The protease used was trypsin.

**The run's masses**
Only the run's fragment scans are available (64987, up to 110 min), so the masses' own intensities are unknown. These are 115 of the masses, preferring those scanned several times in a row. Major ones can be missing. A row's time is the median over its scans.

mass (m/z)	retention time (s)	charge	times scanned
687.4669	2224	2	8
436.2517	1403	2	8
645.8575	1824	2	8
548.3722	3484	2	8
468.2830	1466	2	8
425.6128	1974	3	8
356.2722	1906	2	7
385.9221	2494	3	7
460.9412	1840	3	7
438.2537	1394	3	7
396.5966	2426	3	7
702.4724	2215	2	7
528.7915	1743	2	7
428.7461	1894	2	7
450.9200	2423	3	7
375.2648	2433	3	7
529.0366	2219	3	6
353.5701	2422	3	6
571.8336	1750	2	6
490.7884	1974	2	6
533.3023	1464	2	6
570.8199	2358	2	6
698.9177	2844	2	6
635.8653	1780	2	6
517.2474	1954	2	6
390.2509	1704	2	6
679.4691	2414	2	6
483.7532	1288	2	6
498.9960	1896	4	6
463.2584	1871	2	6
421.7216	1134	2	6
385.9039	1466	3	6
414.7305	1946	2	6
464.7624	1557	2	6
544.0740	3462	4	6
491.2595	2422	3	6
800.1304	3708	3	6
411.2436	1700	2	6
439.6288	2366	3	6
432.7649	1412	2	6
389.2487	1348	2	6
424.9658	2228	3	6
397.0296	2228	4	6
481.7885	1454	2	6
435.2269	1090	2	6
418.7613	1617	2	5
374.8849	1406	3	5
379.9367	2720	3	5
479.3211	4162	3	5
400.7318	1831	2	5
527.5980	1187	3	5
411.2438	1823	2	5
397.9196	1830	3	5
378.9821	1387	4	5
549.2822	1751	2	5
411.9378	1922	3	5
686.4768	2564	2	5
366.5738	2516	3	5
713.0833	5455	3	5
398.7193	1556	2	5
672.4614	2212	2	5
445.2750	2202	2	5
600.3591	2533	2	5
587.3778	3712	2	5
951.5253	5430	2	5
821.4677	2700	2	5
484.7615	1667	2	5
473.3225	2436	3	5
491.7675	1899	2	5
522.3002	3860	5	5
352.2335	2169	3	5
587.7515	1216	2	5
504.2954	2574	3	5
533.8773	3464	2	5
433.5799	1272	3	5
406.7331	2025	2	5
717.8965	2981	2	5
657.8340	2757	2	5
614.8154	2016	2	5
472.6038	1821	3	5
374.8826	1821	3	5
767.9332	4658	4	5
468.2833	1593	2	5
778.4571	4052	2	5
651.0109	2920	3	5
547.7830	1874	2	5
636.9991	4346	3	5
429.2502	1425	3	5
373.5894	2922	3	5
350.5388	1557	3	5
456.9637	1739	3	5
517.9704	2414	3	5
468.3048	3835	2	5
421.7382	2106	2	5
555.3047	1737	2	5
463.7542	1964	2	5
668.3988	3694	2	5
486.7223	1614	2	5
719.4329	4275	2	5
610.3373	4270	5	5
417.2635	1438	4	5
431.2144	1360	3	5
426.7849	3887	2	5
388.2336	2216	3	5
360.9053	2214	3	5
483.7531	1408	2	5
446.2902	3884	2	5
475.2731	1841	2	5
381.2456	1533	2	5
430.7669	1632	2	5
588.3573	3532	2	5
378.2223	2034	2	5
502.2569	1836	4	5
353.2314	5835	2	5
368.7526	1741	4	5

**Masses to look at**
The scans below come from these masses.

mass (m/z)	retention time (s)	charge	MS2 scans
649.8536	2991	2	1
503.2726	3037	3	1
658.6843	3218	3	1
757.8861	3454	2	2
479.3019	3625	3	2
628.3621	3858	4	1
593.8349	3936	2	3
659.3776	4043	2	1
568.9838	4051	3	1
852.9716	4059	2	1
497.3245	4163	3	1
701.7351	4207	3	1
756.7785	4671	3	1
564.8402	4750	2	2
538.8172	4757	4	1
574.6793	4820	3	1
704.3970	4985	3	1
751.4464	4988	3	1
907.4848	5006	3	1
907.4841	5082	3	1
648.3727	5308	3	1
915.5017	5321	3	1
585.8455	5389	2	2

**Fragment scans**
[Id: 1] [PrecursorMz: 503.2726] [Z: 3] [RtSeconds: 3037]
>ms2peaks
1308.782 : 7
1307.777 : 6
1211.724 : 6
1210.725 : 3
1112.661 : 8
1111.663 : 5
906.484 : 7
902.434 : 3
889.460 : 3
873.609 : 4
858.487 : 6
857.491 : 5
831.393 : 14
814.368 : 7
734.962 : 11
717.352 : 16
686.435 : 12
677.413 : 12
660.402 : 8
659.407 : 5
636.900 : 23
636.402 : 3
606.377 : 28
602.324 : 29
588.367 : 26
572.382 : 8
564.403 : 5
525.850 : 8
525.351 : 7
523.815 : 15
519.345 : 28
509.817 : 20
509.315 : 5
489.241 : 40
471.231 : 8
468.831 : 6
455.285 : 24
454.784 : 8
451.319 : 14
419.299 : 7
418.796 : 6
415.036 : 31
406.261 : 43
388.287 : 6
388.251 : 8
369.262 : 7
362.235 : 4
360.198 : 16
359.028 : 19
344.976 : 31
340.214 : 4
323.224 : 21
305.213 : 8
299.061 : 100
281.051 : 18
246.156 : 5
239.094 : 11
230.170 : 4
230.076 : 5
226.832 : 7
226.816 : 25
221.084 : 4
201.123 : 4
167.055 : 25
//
Marked peaks: {"y2 +AR": 246.156, "y3 +N": 360.198, "y4 +E": 489.241, "y5 +L": 602.324, "y6 +D": 717.352, "y7 +N": 831.393, "y8 +A": 902.434, "b1 +(tmtpro)-T": 406.261, "b2 +I": 519.345, "b3 +S": 606.377, "b4 +A": 677.413, "b6 +ND": 906.484, "y4-H2O": 471.231, "y7-NH3": 814.368, "b3-H2O": 588.367, "b4-H2O": 659.407, "b6-NH3": 889.460, "tag ion": 305.213}
Best hit: (tmtpro)-TISANDLENAR
P(correct): 99%

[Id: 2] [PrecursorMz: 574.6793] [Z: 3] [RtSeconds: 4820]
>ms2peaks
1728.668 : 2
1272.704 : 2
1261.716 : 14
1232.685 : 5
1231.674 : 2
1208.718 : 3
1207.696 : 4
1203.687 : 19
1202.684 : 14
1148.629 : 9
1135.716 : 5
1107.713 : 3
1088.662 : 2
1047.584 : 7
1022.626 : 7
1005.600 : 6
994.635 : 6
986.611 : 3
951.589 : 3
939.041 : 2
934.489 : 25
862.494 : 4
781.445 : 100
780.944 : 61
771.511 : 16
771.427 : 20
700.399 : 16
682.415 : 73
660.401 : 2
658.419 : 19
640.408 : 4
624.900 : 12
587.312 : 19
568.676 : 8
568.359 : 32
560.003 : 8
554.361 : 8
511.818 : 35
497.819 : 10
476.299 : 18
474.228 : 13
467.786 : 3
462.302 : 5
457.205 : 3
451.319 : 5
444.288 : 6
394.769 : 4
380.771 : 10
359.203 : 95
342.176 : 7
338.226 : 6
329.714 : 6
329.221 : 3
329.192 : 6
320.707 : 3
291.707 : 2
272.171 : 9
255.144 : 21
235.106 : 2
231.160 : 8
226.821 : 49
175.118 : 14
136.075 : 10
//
Marked peaks: {"y1 +R": 175.118, "y2 +P": 272.171, "y3 +S": 359.203, "y4 +D": 474.228, "y5 +L": 587.312, "y6 +L": 700.399, "y7 +A": 771.427, "y8 +Y": 934.489, "y9 +I": 1047.584, "y10 +T": 1148.629, "y11 +L": 1261.716, "b1++ +(tmtpro)-R": 231.160, "b3++ +LT": 338.226, "b4++ +I": 394.769, "b5 +Y": 951.589, "b5++": 476.299, "b6 +A": 1022.626, "b6++": 511.818, "b7 +L": 1135.716, "b7++": 568.359, "b8++ +L": 624.900, "b9++ +D": 682.415, "y2-NH3": 255.144, "y3-NH3": 342.176, "y4-NH3": 457.205, "b3-NH3": 658.419, "b3-H2O++": 329.221, "b3-NH3++": 329.714, "b4-NH3": 771.511, "b5-NH3++": 467.786, "b6-NH3": 1005.600, "a6": 994.635, "a7": 1107.713, "precursor-H2O+++": 568.676, "int. YA": 235.106, "imm. Y": 136.075}
Best hit: (tmtpro)-RLTIYALLDSPR
P(correct): 99%

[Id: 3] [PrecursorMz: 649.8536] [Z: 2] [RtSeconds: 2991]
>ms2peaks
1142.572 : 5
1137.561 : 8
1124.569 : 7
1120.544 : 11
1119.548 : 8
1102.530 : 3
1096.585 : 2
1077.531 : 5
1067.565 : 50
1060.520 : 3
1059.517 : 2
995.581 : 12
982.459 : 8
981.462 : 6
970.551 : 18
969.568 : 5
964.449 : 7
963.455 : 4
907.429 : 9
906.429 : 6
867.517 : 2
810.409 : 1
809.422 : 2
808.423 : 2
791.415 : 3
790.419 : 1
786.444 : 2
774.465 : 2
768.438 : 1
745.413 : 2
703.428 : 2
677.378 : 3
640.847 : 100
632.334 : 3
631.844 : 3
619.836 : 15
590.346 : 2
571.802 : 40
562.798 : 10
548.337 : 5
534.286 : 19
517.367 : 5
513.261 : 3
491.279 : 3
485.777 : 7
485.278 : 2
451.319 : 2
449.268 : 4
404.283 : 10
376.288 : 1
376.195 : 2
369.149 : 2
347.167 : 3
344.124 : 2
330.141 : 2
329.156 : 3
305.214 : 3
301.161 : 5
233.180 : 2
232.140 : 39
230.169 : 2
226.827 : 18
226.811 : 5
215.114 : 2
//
Marked peaks: none
Best hit: not identified

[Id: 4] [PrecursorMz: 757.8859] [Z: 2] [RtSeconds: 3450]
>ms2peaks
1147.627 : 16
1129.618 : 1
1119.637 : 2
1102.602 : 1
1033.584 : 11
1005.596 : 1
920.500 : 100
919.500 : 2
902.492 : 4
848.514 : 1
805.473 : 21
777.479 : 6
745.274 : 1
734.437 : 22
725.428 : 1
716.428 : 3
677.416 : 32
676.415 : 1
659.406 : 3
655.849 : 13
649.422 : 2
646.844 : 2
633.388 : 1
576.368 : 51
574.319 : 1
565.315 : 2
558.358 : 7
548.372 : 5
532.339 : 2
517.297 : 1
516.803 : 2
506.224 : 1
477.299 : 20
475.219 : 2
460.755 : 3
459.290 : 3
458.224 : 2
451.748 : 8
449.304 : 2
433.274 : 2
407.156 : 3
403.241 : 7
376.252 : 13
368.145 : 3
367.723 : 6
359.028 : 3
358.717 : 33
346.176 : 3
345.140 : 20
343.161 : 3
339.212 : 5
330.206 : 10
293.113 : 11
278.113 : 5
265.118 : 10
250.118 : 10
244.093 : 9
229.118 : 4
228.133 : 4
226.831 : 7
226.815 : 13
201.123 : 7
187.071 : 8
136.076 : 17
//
Marked peaks: {"y3 +YEG": 368.145, "b1 +(tmtpro)-A": 376.252, "b2 +T": 477.299, "b3 +V": 576.368, "b4 +T": 677.416, "b5 +G": 734.437, "b6 +A": 805.473, "b7 +D": 920.500, "b8 +L": 1033.584, "b9 +N": 1147.627, "y2-H2O": 187.071, "b2-H2O": 459.290, "b3-H2O": 558.358, "b4-H2O": 659.406, "b5-H2O": 716.428, "b7-H2O": 902.492, "b9-H2O": 1129.618, "a2": 449.304, "a3": 548.372, "a4": 649.422, "a6": 777.479, "a8": 1005.596, "a9": 1119.637, "int. TV": 201.123, "int. LN": 228.133, "int. DL": 229.118, "int. GAD": 244.093, "int. NY-CO": 250.118, "int. YE-CO": 265.118, "int. NY": 278.113, "int. YE": 293.113, "int. DLN": 343.161, "int. TGAD": 345.140, "int. NYE": 407.156, "int. DLNY": 506.224, "imm. Y": 136.076}
Best hit: (tmtpro)-ATVTGADLNYEG
P(correct): 99%

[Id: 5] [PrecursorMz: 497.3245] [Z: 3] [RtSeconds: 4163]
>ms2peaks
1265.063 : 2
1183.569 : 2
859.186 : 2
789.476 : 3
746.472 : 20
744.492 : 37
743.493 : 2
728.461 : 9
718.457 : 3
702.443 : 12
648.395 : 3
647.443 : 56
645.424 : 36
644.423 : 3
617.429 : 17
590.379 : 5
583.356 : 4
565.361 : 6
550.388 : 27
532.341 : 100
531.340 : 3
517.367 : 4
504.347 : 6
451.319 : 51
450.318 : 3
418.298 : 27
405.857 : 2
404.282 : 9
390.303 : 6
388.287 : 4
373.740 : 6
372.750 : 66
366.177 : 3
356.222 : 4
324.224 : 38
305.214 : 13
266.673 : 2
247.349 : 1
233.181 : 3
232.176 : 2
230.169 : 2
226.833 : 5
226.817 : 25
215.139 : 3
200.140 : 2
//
Marked peaks: {"y1 +K(tmtpro)": 451.319, "y2 +V": 550.388, "y3 +P": 647.443, "y3++": 324.224, "y4 +P": 744.492, "y4++": 372.750, "b1 +(tmtpro)-L": 418.298, "b2 +N": 532.341, "b3 +I": 645.424, "b4 +T": 746.472, "b4-H2O": 728.461, "a1": 390.303, "a2": 504.347, "a3": 617.429, "int. IT": 215.139, "tag ion": 305.214}
Best hit: (tmtpro)-LNITPPVK(tmtpro)
P(correct): 99%

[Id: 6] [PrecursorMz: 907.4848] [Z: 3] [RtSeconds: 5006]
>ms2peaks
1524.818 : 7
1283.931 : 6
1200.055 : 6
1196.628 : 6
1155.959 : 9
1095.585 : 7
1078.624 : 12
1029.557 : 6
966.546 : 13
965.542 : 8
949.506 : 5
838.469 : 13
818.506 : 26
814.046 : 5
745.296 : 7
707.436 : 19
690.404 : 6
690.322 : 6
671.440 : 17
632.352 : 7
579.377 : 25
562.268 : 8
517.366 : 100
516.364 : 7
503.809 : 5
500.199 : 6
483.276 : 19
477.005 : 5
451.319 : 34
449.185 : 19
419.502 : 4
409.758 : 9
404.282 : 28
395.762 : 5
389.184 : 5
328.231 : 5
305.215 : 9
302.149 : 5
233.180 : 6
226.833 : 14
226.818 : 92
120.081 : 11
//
Marked peaks: {"y1 +K(tmtpro)": 451.319, "y2 +Q": 579.377, "y3 +Q": 707.436, "y4 +M": 838.469, "y6 +EQ": 1095.585, "y7 +T": 1196.628, "b1 +(tmtpro)-V": 404.282, "b2 +I": 517.366, "b4 +PG": 671.440, "b5 +F": 818.506, "b6 +M(ox)": 965.542, "b7 +I": 1078.624, "b12": 1524.818, "y3-NH3": 690.404, "y5-NH3": 949.506, "int. PGF": 302.149, "int. M(ox)IQ": 389.184, "int. PGFM(ox)": 449.185, "int. PGFM(ox)I": 562.268, "int. PGFM(ox)IQ": 690.322, "imm. F": 120.081, "tag ion": 305.215}
Best hit: (tmtpro)-VIPGFM(ox)IQGGGFTEQMQQK(tmtpro)
P(correct): 99%

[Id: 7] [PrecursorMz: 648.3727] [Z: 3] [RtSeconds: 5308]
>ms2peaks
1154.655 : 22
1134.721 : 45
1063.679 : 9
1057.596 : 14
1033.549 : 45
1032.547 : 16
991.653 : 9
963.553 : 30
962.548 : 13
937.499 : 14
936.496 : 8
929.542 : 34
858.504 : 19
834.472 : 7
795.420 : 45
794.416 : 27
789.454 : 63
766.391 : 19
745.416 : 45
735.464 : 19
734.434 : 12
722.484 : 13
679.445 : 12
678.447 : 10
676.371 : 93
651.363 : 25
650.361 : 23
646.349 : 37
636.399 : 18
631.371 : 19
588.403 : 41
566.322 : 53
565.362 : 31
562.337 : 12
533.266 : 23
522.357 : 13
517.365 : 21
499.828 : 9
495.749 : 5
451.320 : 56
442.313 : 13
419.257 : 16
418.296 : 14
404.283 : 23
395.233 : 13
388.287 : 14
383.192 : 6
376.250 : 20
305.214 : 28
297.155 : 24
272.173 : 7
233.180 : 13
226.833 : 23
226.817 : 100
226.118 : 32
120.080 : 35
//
Marked peaks: {"y5": 533.266, "y6 +L": 646.349, "y7 +V": 745.416, "y8 +L": 858.504, "y9 +A": 929.542, "y10 +Q": 1057.596, "y11 +P": 1154.655, "b1 +(tmtpro)-A": 376.250, "b3 +WN": 676.371, "b4 +L": 789.454, "int. PQA": 297.155, "tag ion": 305.214}
Best hit: (tmtpro)-AWNLPQALVLSAAER
P(correct): 99%

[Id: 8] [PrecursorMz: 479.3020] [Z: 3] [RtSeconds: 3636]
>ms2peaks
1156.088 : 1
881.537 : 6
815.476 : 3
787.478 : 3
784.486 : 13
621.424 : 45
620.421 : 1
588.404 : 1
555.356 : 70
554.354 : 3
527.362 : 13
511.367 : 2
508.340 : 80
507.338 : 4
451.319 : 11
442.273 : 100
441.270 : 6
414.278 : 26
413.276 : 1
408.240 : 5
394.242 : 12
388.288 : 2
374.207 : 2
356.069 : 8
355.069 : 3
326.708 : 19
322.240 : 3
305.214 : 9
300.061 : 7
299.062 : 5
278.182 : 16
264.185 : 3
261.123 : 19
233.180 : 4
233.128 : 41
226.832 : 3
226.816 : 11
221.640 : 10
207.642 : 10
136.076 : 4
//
Marked peaks: {"y1 +K(tmtpro)": 451.319, "y2 +G": 508.340, "y3 +I": 621.424, "y4 +Y": 784.486, "y5 +P": 881.537, "y5++": 441.270, "b1 +(tmtpro)-H": 442.273, "b1++": 221.640, "b2 +L": 555.356, "b2++": 278.182, "b3++ +P": 326.708, "b4 +Y": 815.476, "b4++": 408.240, "a1": 414.278, "a2": 527.362, "a4": 787.478, "int. PY-CO": 233.128, "int. PY": 261.123, "int. LPY": 374.207, "imm. Y": 136.076, "tag ion": 305.214}
Best hit: (tmtpro)-HLPYIGK(tmtpro)
P(correct): 99%

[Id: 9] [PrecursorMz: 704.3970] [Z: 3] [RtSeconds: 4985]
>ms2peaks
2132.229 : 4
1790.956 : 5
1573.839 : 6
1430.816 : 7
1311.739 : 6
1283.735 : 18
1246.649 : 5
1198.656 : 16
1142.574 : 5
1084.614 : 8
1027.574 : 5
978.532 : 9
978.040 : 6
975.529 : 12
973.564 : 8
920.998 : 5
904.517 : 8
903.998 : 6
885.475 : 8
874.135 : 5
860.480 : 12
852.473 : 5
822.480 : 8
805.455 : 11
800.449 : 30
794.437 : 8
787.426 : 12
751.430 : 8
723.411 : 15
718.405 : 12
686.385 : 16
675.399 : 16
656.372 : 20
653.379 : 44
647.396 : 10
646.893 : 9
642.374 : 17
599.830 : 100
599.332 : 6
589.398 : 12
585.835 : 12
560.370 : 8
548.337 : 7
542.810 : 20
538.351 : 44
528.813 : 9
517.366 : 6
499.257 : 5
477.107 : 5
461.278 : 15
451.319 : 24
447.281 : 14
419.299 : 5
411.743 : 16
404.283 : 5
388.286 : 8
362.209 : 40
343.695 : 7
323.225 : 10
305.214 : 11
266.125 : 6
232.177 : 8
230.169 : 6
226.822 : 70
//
Marked peaks: {"y1 +K(tmtpro)": 451.319, "y2 +S": 538.351, "y3 +N(deam)": 653.379, "y4 +F": 800.449, "y6 +NL": 1027.574, "b3 +(tmtpro)-RFD": 723.411, "b3++": 362.209, "b4 +V": 822.480, "b4++": 411.743, "b5++ +V": 461.278, "b6 +Y": 1084.614, "b6++": 542.810, "b7 +N": 1198.656, "b7++": 599.830, "b8 +L": 1311.739, "b8++": 656.372, "b10 +FN(deam)": 1573.839, "b10++": 787.426, "y9-NH3++": 686.385, "b4-NH3": 805.455, "b5-NH3": 904.517, "a8": 1283.735, "tag ion": 305.214}
Best hit: (tmtpro)-RFDVVYNLFN(deam)SK(tmtpro)
P(correct): 99%

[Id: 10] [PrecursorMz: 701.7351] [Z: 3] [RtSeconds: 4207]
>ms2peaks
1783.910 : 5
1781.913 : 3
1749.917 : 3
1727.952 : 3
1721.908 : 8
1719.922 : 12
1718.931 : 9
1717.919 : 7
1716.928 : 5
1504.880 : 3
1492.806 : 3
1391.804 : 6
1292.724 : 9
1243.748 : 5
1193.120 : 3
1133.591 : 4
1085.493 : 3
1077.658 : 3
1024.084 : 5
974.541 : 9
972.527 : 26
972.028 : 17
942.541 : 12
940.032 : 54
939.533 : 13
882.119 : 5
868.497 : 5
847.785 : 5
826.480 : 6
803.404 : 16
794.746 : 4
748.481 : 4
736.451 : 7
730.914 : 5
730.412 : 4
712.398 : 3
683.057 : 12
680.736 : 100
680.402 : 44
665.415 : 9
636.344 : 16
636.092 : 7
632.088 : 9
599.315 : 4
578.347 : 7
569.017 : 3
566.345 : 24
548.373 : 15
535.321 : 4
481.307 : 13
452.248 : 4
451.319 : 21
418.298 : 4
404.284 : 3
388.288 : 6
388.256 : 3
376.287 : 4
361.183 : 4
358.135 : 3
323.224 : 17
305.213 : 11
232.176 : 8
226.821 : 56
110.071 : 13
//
Marked peaks: {"y3 +GER": 361.183, "y7": 803.404, "y9 +GK(tmtpro)": 1292.724, "y10 +V": 1391.804, "y11 +I": 1504.880, "y12++ +F": 826.480, "b1 +(tmtpro)-M(ox)": 452.248, "b2 +F": 599.315, "b3 +I": 712.398, "b5 +VG": 868.497, "b2-CH4SO": 535.321, "precursor-CH4SO+++": 680.402, "tag ion": 305.213, "precursor-CH4SO+++ isotope": 680.736}
Best hit: (tmtpro)-M(ox)FIVGK(tmtpro)PTIMGER
P(correct): 90%

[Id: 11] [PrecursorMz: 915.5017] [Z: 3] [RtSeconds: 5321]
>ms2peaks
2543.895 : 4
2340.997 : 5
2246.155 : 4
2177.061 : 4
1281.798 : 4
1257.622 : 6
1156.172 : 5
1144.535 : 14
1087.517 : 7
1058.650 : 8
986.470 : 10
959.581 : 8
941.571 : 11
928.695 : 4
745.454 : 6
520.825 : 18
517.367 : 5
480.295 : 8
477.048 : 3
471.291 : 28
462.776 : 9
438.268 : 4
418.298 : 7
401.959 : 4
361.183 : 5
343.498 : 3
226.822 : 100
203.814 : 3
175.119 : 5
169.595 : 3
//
Marked peaks: {"y1 +R": 175.119, "y3 +AD": 361.183, "y8": 986.470, "y9 +T": 1087.517, "y10 +G": 1144.535, "y11 +L": 1257.622, "b1 +(tmtpro)-I": 418.298, "b2 +V": 517.367, "b5 +GGN": 745.454, "b7 +LT": 959.581, "b8 +V": 1058.650, "b7-H2O": 941.571}
Best hit: (tmtpro)-IVGGNLTVLQSTLGTPWQVDADR
P(correct): 99%

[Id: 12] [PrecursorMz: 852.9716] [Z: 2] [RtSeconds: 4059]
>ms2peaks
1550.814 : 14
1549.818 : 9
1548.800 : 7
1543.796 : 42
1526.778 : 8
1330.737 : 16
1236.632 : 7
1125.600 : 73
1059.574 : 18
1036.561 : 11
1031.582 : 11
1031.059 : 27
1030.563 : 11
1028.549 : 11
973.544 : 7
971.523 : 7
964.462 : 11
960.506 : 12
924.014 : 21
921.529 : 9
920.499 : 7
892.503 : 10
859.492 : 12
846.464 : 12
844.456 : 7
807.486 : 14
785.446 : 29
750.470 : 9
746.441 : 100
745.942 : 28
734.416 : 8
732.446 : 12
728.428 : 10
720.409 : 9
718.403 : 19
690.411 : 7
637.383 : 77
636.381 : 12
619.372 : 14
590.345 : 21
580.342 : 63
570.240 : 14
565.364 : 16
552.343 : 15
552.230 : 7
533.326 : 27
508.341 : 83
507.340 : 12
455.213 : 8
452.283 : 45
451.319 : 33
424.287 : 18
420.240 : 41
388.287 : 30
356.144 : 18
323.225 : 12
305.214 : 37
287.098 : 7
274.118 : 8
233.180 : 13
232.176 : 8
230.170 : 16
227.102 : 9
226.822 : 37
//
Marked peaks: {"y1 +K(tmtpro)": 451.319, "y2 +N": 565.364, "y3 +Y": 728.428, "y4 +G": 785.446, "y5 +W": 971.523, "y6 +G": 1028.549, "y7 +P": 1125.600, "b1 +(tmtpro)-F": 452.283, "b2 +Q": 580.342, "b4 +PG": 734.416, "b5 +W": 920.499, "a1": 424.287, "a2": 552.343, "a5": 892.503, "precursor-NH3++": 844.456, "tag ion": 305.214}
Best hit: (tmtpro)-FQPGWGYNK(tmtpro)
P(correct): 99%
Apparently also in the isolation window: (tmtpro)-DLGQQGGVK(tmtpro)PEEVDWQDNGLEGK(tmtpro), charge 4, m/z 853.45; its peaks: y2 508.341, b2 533.326, b3 590.345, y3 637.383, b4 718.403, y4 750.470, y5 807.486, b5 846.464, y6 921.529, b7 960.506, y7 1036.561, b8 1059.574

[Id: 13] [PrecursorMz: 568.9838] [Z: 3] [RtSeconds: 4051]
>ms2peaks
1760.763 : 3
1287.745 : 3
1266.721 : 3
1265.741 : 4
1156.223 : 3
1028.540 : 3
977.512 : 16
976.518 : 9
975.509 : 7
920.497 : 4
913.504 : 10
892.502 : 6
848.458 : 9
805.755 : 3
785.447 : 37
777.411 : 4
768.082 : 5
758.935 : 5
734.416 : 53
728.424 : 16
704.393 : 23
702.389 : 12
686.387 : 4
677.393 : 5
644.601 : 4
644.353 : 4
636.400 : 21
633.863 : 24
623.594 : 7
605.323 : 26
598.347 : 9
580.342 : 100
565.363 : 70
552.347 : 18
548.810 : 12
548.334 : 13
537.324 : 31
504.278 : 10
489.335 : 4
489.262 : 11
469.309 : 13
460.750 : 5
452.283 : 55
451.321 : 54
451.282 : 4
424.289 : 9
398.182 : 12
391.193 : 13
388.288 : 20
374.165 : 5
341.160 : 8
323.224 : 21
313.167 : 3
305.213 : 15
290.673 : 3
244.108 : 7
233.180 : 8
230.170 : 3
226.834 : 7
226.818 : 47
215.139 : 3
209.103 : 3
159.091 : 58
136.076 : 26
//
Same neutral mass as scan 12, at another charge and at about the same time. The peaks in common include scan 12's b2, b4, b5, y1, y2, y3, y4 and y6.
Marked peaks: {"y1 +K(tmtpro)": 451.321, "y2 +N": 565.363, "y3 +Y": 728.424, "y4 +G": 785.447, "y6 +GW": 1028.540, "b1 +(tmtpro)-F": 452.283, "b2 +Q": 580.342, "b3 +P": 677.393, "b4 +G": 734.416, "b5 +W": 920.497, "b6 +G": 977.512, "y2-NH3": 548.334, "a1": 424.289, "a2": 552.347, "a5": 892.502, "int. GW": 244.108, "int. PGW": 341.160, "int. PGWG": 398.182, "imm. Y": 136.076, "imm. W": 159.091, "tag ion": 305.213}
Best hit: (tmtpro)-FQPGWGYNK(tmtpro)
P(correct): 99%

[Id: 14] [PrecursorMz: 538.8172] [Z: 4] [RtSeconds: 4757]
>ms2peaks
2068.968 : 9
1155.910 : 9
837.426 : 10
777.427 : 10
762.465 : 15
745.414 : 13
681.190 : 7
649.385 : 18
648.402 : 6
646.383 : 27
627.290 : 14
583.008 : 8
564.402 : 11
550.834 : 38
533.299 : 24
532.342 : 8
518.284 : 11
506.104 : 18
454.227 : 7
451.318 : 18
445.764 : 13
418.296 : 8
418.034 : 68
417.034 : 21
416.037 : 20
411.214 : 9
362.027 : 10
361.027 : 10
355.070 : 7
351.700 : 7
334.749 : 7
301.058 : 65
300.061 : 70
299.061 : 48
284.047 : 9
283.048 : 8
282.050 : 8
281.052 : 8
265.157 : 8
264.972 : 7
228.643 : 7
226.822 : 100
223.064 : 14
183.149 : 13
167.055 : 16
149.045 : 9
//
Marked peaks: none
Best hit: unknown

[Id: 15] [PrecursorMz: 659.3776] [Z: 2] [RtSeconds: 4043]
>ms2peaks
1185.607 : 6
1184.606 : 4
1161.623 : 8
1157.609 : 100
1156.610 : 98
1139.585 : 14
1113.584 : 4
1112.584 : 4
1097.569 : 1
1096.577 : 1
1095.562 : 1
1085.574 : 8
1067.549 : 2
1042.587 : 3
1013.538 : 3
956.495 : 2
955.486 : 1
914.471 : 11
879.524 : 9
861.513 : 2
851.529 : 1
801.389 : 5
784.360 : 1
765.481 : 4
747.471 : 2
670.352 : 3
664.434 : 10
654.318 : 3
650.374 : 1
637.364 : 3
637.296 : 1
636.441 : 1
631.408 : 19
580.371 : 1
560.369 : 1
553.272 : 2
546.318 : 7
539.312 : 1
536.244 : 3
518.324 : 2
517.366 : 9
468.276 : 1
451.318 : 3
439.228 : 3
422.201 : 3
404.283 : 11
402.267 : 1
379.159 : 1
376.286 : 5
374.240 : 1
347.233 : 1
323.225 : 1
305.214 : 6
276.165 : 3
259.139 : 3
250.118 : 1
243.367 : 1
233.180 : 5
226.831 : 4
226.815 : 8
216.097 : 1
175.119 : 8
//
Marked peaks: {"y1 +R": 175.119, "y2 +T": 276.165, "y3 +Y": 439.228, "y4 +N": 553.272, "y5 +T": 654.318, "y6 +F": 801.389, "y7 +L": 914.471, "b1 +(tmtpro)-V": 404.283, "b2 +L": 517.366, "b3 +F": 664.434, "b4 +T": 765.481, "b5 +N": 879.524, "b6 +Y": 1042.587, "y2-NH3": 259.139, "y3-NH3": 422.201, "y4-NH3": 536.244, "y5-NH3": 637.296, "y6-NH3": 784.360, "b4-H2O": 747.471, "b5-H2O": 861.513, "a1": 376.286, "a3": 636.441, "a5": 851.529, "precursor-H2O++": 650.374, "int. TNY": 379.159, "tag ion": 305.214}
Best hit: (tmtpro)-VLFTNYTR
P(correct): 99%

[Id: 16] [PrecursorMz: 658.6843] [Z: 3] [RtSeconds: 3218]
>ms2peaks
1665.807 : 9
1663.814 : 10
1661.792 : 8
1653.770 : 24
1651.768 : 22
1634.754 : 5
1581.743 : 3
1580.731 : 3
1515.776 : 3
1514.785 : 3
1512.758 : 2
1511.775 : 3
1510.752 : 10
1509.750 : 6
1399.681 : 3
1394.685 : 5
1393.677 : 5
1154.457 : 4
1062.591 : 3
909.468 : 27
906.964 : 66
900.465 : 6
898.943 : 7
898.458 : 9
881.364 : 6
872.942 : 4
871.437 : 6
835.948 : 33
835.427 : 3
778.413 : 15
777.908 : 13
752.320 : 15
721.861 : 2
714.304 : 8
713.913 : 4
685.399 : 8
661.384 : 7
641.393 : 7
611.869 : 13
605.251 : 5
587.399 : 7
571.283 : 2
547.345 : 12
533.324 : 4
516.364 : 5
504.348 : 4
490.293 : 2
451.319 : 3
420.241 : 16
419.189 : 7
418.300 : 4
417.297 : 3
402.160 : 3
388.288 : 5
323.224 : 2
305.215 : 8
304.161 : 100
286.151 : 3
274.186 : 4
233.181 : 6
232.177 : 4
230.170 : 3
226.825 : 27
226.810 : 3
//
Marked peaks: {"y2 +ER": 304.161, "y3 +D": 419.189, "y5 +GE": 605.251, "y6 +F": 752.320, "y7 +E": 881.364, "y10++ +LQK(tmtpro)": 777.908, "b1 +(tmtpro)-D": 420.241, "b2 +L": 533.324, "b3 +Q": 661.384, "b4++ +K(tmtpro)": 547.345, "b5++ +E": 611.869, "b6++ +F": 685.399, "b7++ +G": 713.913, "b9++ +ED": 835.948, "b10++ +E": 900.465, "y2-H2O": 286.151, "y3-NH3": 402.160, "tag ion": 305.215, "y10++ isotope": 778.413}
Best hit: (tmtpro)-DLQK(tmtpro)EFGEDER
P(correct): 99%

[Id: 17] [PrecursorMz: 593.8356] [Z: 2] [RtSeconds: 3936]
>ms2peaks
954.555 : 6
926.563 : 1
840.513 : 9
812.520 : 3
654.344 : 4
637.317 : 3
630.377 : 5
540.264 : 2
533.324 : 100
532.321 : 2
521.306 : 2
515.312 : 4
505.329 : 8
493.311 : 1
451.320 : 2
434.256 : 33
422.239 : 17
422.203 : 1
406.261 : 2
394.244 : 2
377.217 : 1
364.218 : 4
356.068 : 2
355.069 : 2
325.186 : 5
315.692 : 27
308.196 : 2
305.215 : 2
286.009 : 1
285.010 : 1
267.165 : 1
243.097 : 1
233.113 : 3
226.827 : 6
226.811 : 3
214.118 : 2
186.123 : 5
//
Marked peaks: {"y2 +VD": 233.113, "y6": 654.344, "b1 +(tmtpro)-E": 434.256, "b2 +V": 533.324, "b3 +P": 630.377, "b5 +PL": 840.513, "b6 +N": 954.555, "y5-NH3": 540.264, "y6-NH3": 637.317, "b2-H2O": 515.312, "a1": 406.261, "a2": 505.329, "a5": 812.520, "a6": 926.563, "int. NV-CO": 186.123, "int. NV": 214.118, "int. PPL": 308.196, "int. PLN": 325.186, "int. PPLN": 422.239, "int. PPLNV": 521.306, "tag ion": 305.215}
Best hit: (tmtpro)-EVPPLNVD
P(correct): 99%

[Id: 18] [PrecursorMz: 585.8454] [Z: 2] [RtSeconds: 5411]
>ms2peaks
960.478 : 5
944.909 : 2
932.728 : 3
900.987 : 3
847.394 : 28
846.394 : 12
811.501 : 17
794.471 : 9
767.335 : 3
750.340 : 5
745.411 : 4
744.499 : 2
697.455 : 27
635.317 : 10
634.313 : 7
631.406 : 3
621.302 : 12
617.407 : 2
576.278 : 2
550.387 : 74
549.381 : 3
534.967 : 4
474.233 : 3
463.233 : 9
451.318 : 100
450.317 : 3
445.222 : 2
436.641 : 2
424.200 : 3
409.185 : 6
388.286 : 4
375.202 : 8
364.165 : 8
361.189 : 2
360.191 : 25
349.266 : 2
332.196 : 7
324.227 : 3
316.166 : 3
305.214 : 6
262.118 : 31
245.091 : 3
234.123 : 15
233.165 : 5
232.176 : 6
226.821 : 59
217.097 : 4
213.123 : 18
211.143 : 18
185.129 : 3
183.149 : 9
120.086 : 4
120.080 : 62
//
Marked peaks: {"y1 +K(tmtpro)": 451.318, "y2 +V": 550.387, "y3 +F": 697.455, "y4 +N": 811.501, "b2 +(ac)-GL": 213.123, "b3 +F": 360.191, "b4 +N": 474.233, "b5 +F": 621.302, "y4-NH3": 794.471, "a2": 185.129, "a3": 332.196, "int. FN-CO": 234.123, "int. FN": 262.118, "int. NFV": 361.189, "int. LFN": 375.202, "int. FNF": 409.185, "imm. F": 120.080, "tag ion": 305.214}
Best hit: (ac)-GLFNFVK(tmtpro)
P(correct): 99%

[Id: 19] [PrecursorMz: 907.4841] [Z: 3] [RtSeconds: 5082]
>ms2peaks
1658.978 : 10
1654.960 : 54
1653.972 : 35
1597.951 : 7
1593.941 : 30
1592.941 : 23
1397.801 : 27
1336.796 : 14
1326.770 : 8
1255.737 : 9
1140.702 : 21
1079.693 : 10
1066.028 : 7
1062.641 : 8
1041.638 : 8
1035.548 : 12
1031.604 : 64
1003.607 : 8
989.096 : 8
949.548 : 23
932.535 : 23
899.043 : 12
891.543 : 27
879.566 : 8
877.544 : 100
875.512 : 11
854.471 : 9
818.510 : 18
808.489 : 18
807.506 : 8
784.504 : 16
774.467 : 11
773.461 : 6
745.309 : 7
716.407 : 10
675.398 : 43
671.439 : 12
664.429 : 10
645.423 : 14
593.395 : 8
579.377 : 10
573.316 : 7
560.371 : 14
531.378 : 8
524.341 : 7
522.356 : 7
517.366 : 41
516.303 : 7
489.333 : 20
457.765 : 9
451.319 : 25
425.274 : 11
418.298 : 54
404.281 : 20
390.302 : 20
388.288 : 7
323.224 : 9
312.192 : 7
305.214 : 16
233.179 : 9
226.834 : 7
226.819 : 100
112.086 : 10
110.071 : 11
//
The same precursor as scan 6. A modification may sit on another residue here, which would move the fragments between the two sites. Recurring here: scan 6's b1, b2, b4, b5, y1 and y2.
Marked peaks: {"y1 +K(tmtpro)": 451.319, "y2 +Q": 579.377, "y4 +M(ox)Q": 854.471, "b1 +(tmtpro)-V": 404.281, "b2 +I": 517.366, "b4 +PG": 671.439, "b5 +F": 818.510, "b6 +M": 949.548, "b7 +I": 1062.641, "tag ion": 305.214}
Best hit: (tmtpro)-VIPGFMIQGGGFTEQM(ox)QQK(tmtpro)
P(correct): 90%

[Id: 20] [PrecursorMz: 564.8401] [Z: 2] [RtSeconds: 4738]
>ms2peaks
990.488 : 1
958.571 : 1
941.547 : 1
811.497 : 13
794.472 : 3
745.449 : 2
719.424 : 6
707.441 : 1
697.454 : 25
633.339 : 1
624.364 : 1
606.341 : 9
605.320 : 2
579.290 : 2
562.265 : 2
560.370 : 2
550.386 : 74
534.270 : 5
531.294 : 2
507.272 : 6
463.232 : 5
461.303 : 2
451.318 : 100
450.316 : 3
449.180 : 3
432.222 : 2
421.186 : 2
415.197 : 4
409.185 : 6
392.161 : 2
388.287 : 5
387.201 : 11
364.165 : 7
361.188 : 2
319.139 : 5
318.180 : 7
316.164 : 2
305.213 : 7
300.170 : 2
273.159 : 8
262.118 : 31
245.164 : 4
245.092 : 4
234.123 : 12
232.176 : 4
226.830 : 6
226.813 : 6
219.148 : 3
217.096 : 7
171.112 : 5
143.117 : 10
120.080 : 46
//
Compared with scan 18, this peptide measures about 42.01 Da lighter. The peaks in common include that scan's y1, y2, y3 and y4. Shifted by that mass: that scan's b2 to 171.112, b3 to 318.180, b4 to 432.222, b5 to 579.290.
Marked peaks: {"y1 +K(tmtpro)": 451.318, "y2 +V": 550.386, "y3 +F": 697.454, "y4 +N": 811.497, "y5 +F": 958.571, "b2 +GL": 171.112, "b3 +F": 318.180, "b4 +N": 432.222, "b5 +F": 579.290, "y4-NH3": 794.472, "y5-NH3": 941.547, "b3-H2O": 300.170, "b4-NH3": 415.197, "b5-NH3": 562.265, "a2": 143.117, "int. FN-CO": 234.123, "int. FN": 262.118, "int. NFV": 361.188, "int. FNF": 409.185, "imm. F": 120.080, "tag ion": 305.213}
Best hit: GLFNFVK(tmtpro)
P(correct): 98%

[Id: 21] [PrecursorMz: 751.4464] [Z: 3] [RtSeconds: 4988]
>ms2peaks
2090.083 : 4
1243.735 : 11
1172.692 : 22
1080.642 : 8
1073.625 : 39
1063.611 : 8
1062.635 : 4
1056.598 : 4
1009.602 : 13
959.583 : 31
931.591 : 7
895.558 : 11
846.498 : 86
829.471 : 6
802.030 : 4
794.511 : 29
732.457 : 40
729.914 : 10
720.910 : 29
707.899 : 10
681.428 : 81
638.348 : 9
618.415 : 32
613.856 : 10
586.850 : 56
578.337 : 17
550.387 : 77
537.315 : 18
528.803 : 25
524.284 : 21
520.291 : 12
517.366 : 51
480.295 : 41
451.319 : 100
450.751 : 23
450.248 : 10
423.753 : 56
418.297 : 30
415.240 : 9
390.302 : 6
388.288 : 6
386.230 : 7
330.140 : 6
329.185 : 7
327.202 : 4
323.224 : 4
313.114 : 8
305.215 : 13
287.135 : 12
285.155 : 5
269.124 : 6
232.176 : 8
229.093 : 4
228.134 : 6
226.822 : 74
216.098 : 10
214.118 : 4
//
Marked peaks: {"y1 +K(tmtpro)": 451.319, "y2 +V": 550.387, "y3 +M": 681.428, "y4 +L": 794.511, "y5 +T": 895.558, "y6 +N": 1009.602, "y7 +A": 1080.642, "b1 +(tmtpro)-I": 418.297, "b2 +V": 517.366, "b3 +T": 618.415, "b4 +N": 732.457, "b5 +N": 846.498, "b6 +L": 959.583, "b7 +N": 1073.625, "b8 +V": 1172.692, "b9 +A": 1243.735, "y7-H2O": 1062.635, "y7-NH3": 1063.611, "b5-NH3": 829.471, "b7-NH3": 1056.598, "a1": 390.302, "a6": 931.591, "int. NV": 214.118, "int. TN": 216.098, "int. NL": 228.134, "int. NN": 229.093, "int. ANT-H2O": 269.124, "int. NVA": 285.155, "int. ANT": 287.135, "int. LNV": 327.202, "int. TNN": 330.140, "tag ion": 305.215}
Best hit: (tmtpro)-IVTNNLNVANTLMVK(tmtpro)
P(correct): 99%

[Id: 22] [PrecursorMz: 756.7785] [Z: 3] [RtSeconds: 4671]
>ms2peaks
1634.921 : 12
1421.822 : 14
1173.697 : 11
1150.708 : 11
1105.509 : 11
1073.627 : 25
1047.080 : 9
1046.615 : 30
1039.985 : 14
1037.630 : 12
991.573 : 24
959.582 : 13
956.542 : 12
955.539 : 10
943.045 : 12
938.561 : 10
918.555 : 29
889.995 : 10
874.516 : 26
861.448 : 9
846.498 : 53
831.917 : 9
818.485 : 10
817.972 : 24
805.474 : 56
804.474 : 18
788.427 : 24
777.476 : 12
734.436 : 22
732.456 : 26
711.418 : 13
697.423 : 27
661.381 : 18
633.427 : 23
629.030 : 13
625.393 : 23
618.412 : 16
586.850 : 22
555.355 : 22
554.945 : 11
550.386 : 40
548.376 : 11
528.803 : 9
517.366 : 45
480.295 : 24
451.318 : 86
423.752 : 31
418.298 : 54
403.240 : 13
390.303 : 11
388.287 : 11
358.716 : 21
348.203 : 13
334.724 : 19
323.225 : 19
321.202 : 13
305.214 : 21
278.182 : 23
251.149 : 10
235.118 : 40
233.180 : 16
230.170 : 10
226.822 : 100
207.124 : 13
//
Compared with scan 21, the neutral mass is about 16.00 Da heavier. Shared peaks include scan 21's b2, b3, b4, b5, b6, b7, y1 and y2. Moved by the same mass: that scan's y3 to 697.423.
Marked peaks: {"y1 +K(tmtpro)": 451.318, "y2 +V": 550.386, "y3 +M(ox)": 697.423, "b1 +(tmtpro)-I": 418.298, "b2 +V": 517.366, "b3 +T": 618.412, "b4 +N": 732.456, "b5 +N": 846.498, "b6 +L": 959.582, "b7 +N": 1073.627, "y3-CH4SO": 633.427, "a1": 390.303, "tag ion": 305.214}
Best hit: (tmtpro)-IVTNNLNVANTLM(ox)VK(tmtpro)
P(correct): 99%

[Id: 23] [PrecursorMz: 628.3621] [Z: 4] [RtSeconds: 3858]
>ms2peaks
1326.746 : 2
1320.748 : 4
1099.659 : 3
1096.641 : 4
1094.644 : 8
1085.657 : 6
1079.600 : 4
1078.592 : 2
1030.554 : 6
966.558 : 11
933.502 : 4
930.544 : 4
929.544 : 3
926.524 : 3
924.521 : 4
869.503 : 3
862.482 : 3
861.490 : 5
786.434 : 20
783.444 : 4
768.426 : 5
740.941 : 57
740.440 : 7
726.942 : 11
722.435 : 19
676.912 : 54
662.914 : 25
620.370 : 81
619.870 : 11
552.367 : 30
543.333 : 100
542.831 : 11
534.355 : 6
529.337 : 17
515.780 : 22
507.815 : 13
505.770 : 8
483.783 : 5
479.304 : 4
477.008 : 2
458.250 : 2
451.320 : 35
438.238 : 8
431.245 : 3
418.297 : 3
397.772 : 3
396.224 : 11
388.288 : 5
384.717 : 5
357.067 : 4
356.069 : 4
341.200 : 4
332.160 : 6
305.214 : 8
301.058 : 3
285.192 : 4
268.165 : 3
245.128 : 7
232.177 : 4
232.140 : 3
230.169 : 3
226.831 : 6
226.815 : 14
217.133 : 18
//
Marked peaks: {"y1 +K(tmtpro)": 451.320, "y2 +T": 552.367, "y4 +SM(ox)": 786.434, "y5 +F": 933.502, "y6 +P": 1030.554, "y6++": 515.780, "b2++ +(tmtpro)-GK(tmtpro)": 397.772, "b3++ +Y": 479.304, "b4++ +G": 507.815, "b5 +A": 1085.657, "b5++": 543.333, "b7++ +PG": 620.370, "b8++ +L": 676.912, "b9++ +Q": 740.941, "y2-H2O": 534.355, "y3-H2O++": 341.200, "y4-CH4SO": 722.435, "y4-H2O": 768.426, "y4-H2O++": 384.717, "y5-CH4SO": 869.503, "y5-H2O++": 458.250, "y6-CH4SO": 966.558, "y6-CH4SO++": 483.783, "int. PF-CO": 217.133, "int. PF": 245.128, "int. PGL": 268.165, "int. PFS": 332.160, "int. PGLQ": 396.224, "tag ion": 305.214}
Best hit: (tmtpro)-GK(tmtpro)YGAPGLQPFSM(ox)TK(tmtpro)
P(correct): 99%

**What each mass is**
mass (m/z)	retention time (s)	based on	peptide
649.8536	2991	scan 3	unknown
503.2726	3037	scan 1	(tmtpro)-TISANDLENAR
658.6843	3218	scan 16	(tmtpro)-DLQK(tmtpro)EFGEDER
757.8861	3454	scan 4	(tmtpro)-ATVTGADLNYEG
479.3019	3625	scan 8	(tmtpro)-HLPYIGK(tmtpro)
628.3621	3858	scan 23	(tmtpro)-GK(tmtpro)YGAPGLQPFSM(ox)TK(tmtpro)
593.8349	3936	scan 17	(tmtpro)-EVPPLNVD
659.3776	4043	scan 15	(tmtpro)-VLFTNYTR
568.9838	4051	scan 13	(tmtpro)-FQPGWGYNK(tmtpro)
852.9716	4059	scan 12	(tmtpro)-FQPGWGYNK(tmtpro)
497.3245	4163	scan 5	(tmtpro)-LNITPPVK(tmtpro)
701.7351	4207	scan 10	(tmtpro)-M(ox)FIVGK(tmtpro)PTIMGER
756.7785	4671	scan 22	(tmtpro)-IVTNNLNVANTLM(ox)VK(tmtpro)
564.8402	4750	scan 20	GLFNFVK(tmtpro)
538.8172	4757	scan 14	unknown
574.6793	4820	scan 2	(tmtpro)-RLTIYALLDSPR
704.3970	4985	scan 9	(tmtpro)-RFDVVYNLFN(deam)SK(tmtpro)
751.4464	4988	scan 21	(tmtpro)-IVTNNLNVANTLMVK(tmtpro)
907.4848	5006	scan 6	(tmtpro)-VIPGFM(ox)IQGGGFTEQMQQK(tmtpro)
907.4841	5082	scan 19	(tmtpro)-VIPGFMIQGGGFTEQM(ox)QQK(tmtpro)
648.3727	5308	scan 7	(tmtpro)-AWNLPQALVLSAAER
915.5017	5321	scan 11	(tmtpro)-IVGGNLTVLQSTLGTPWQVDADR
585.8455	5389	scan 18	(ac)-GLFNFVK(tmtpro)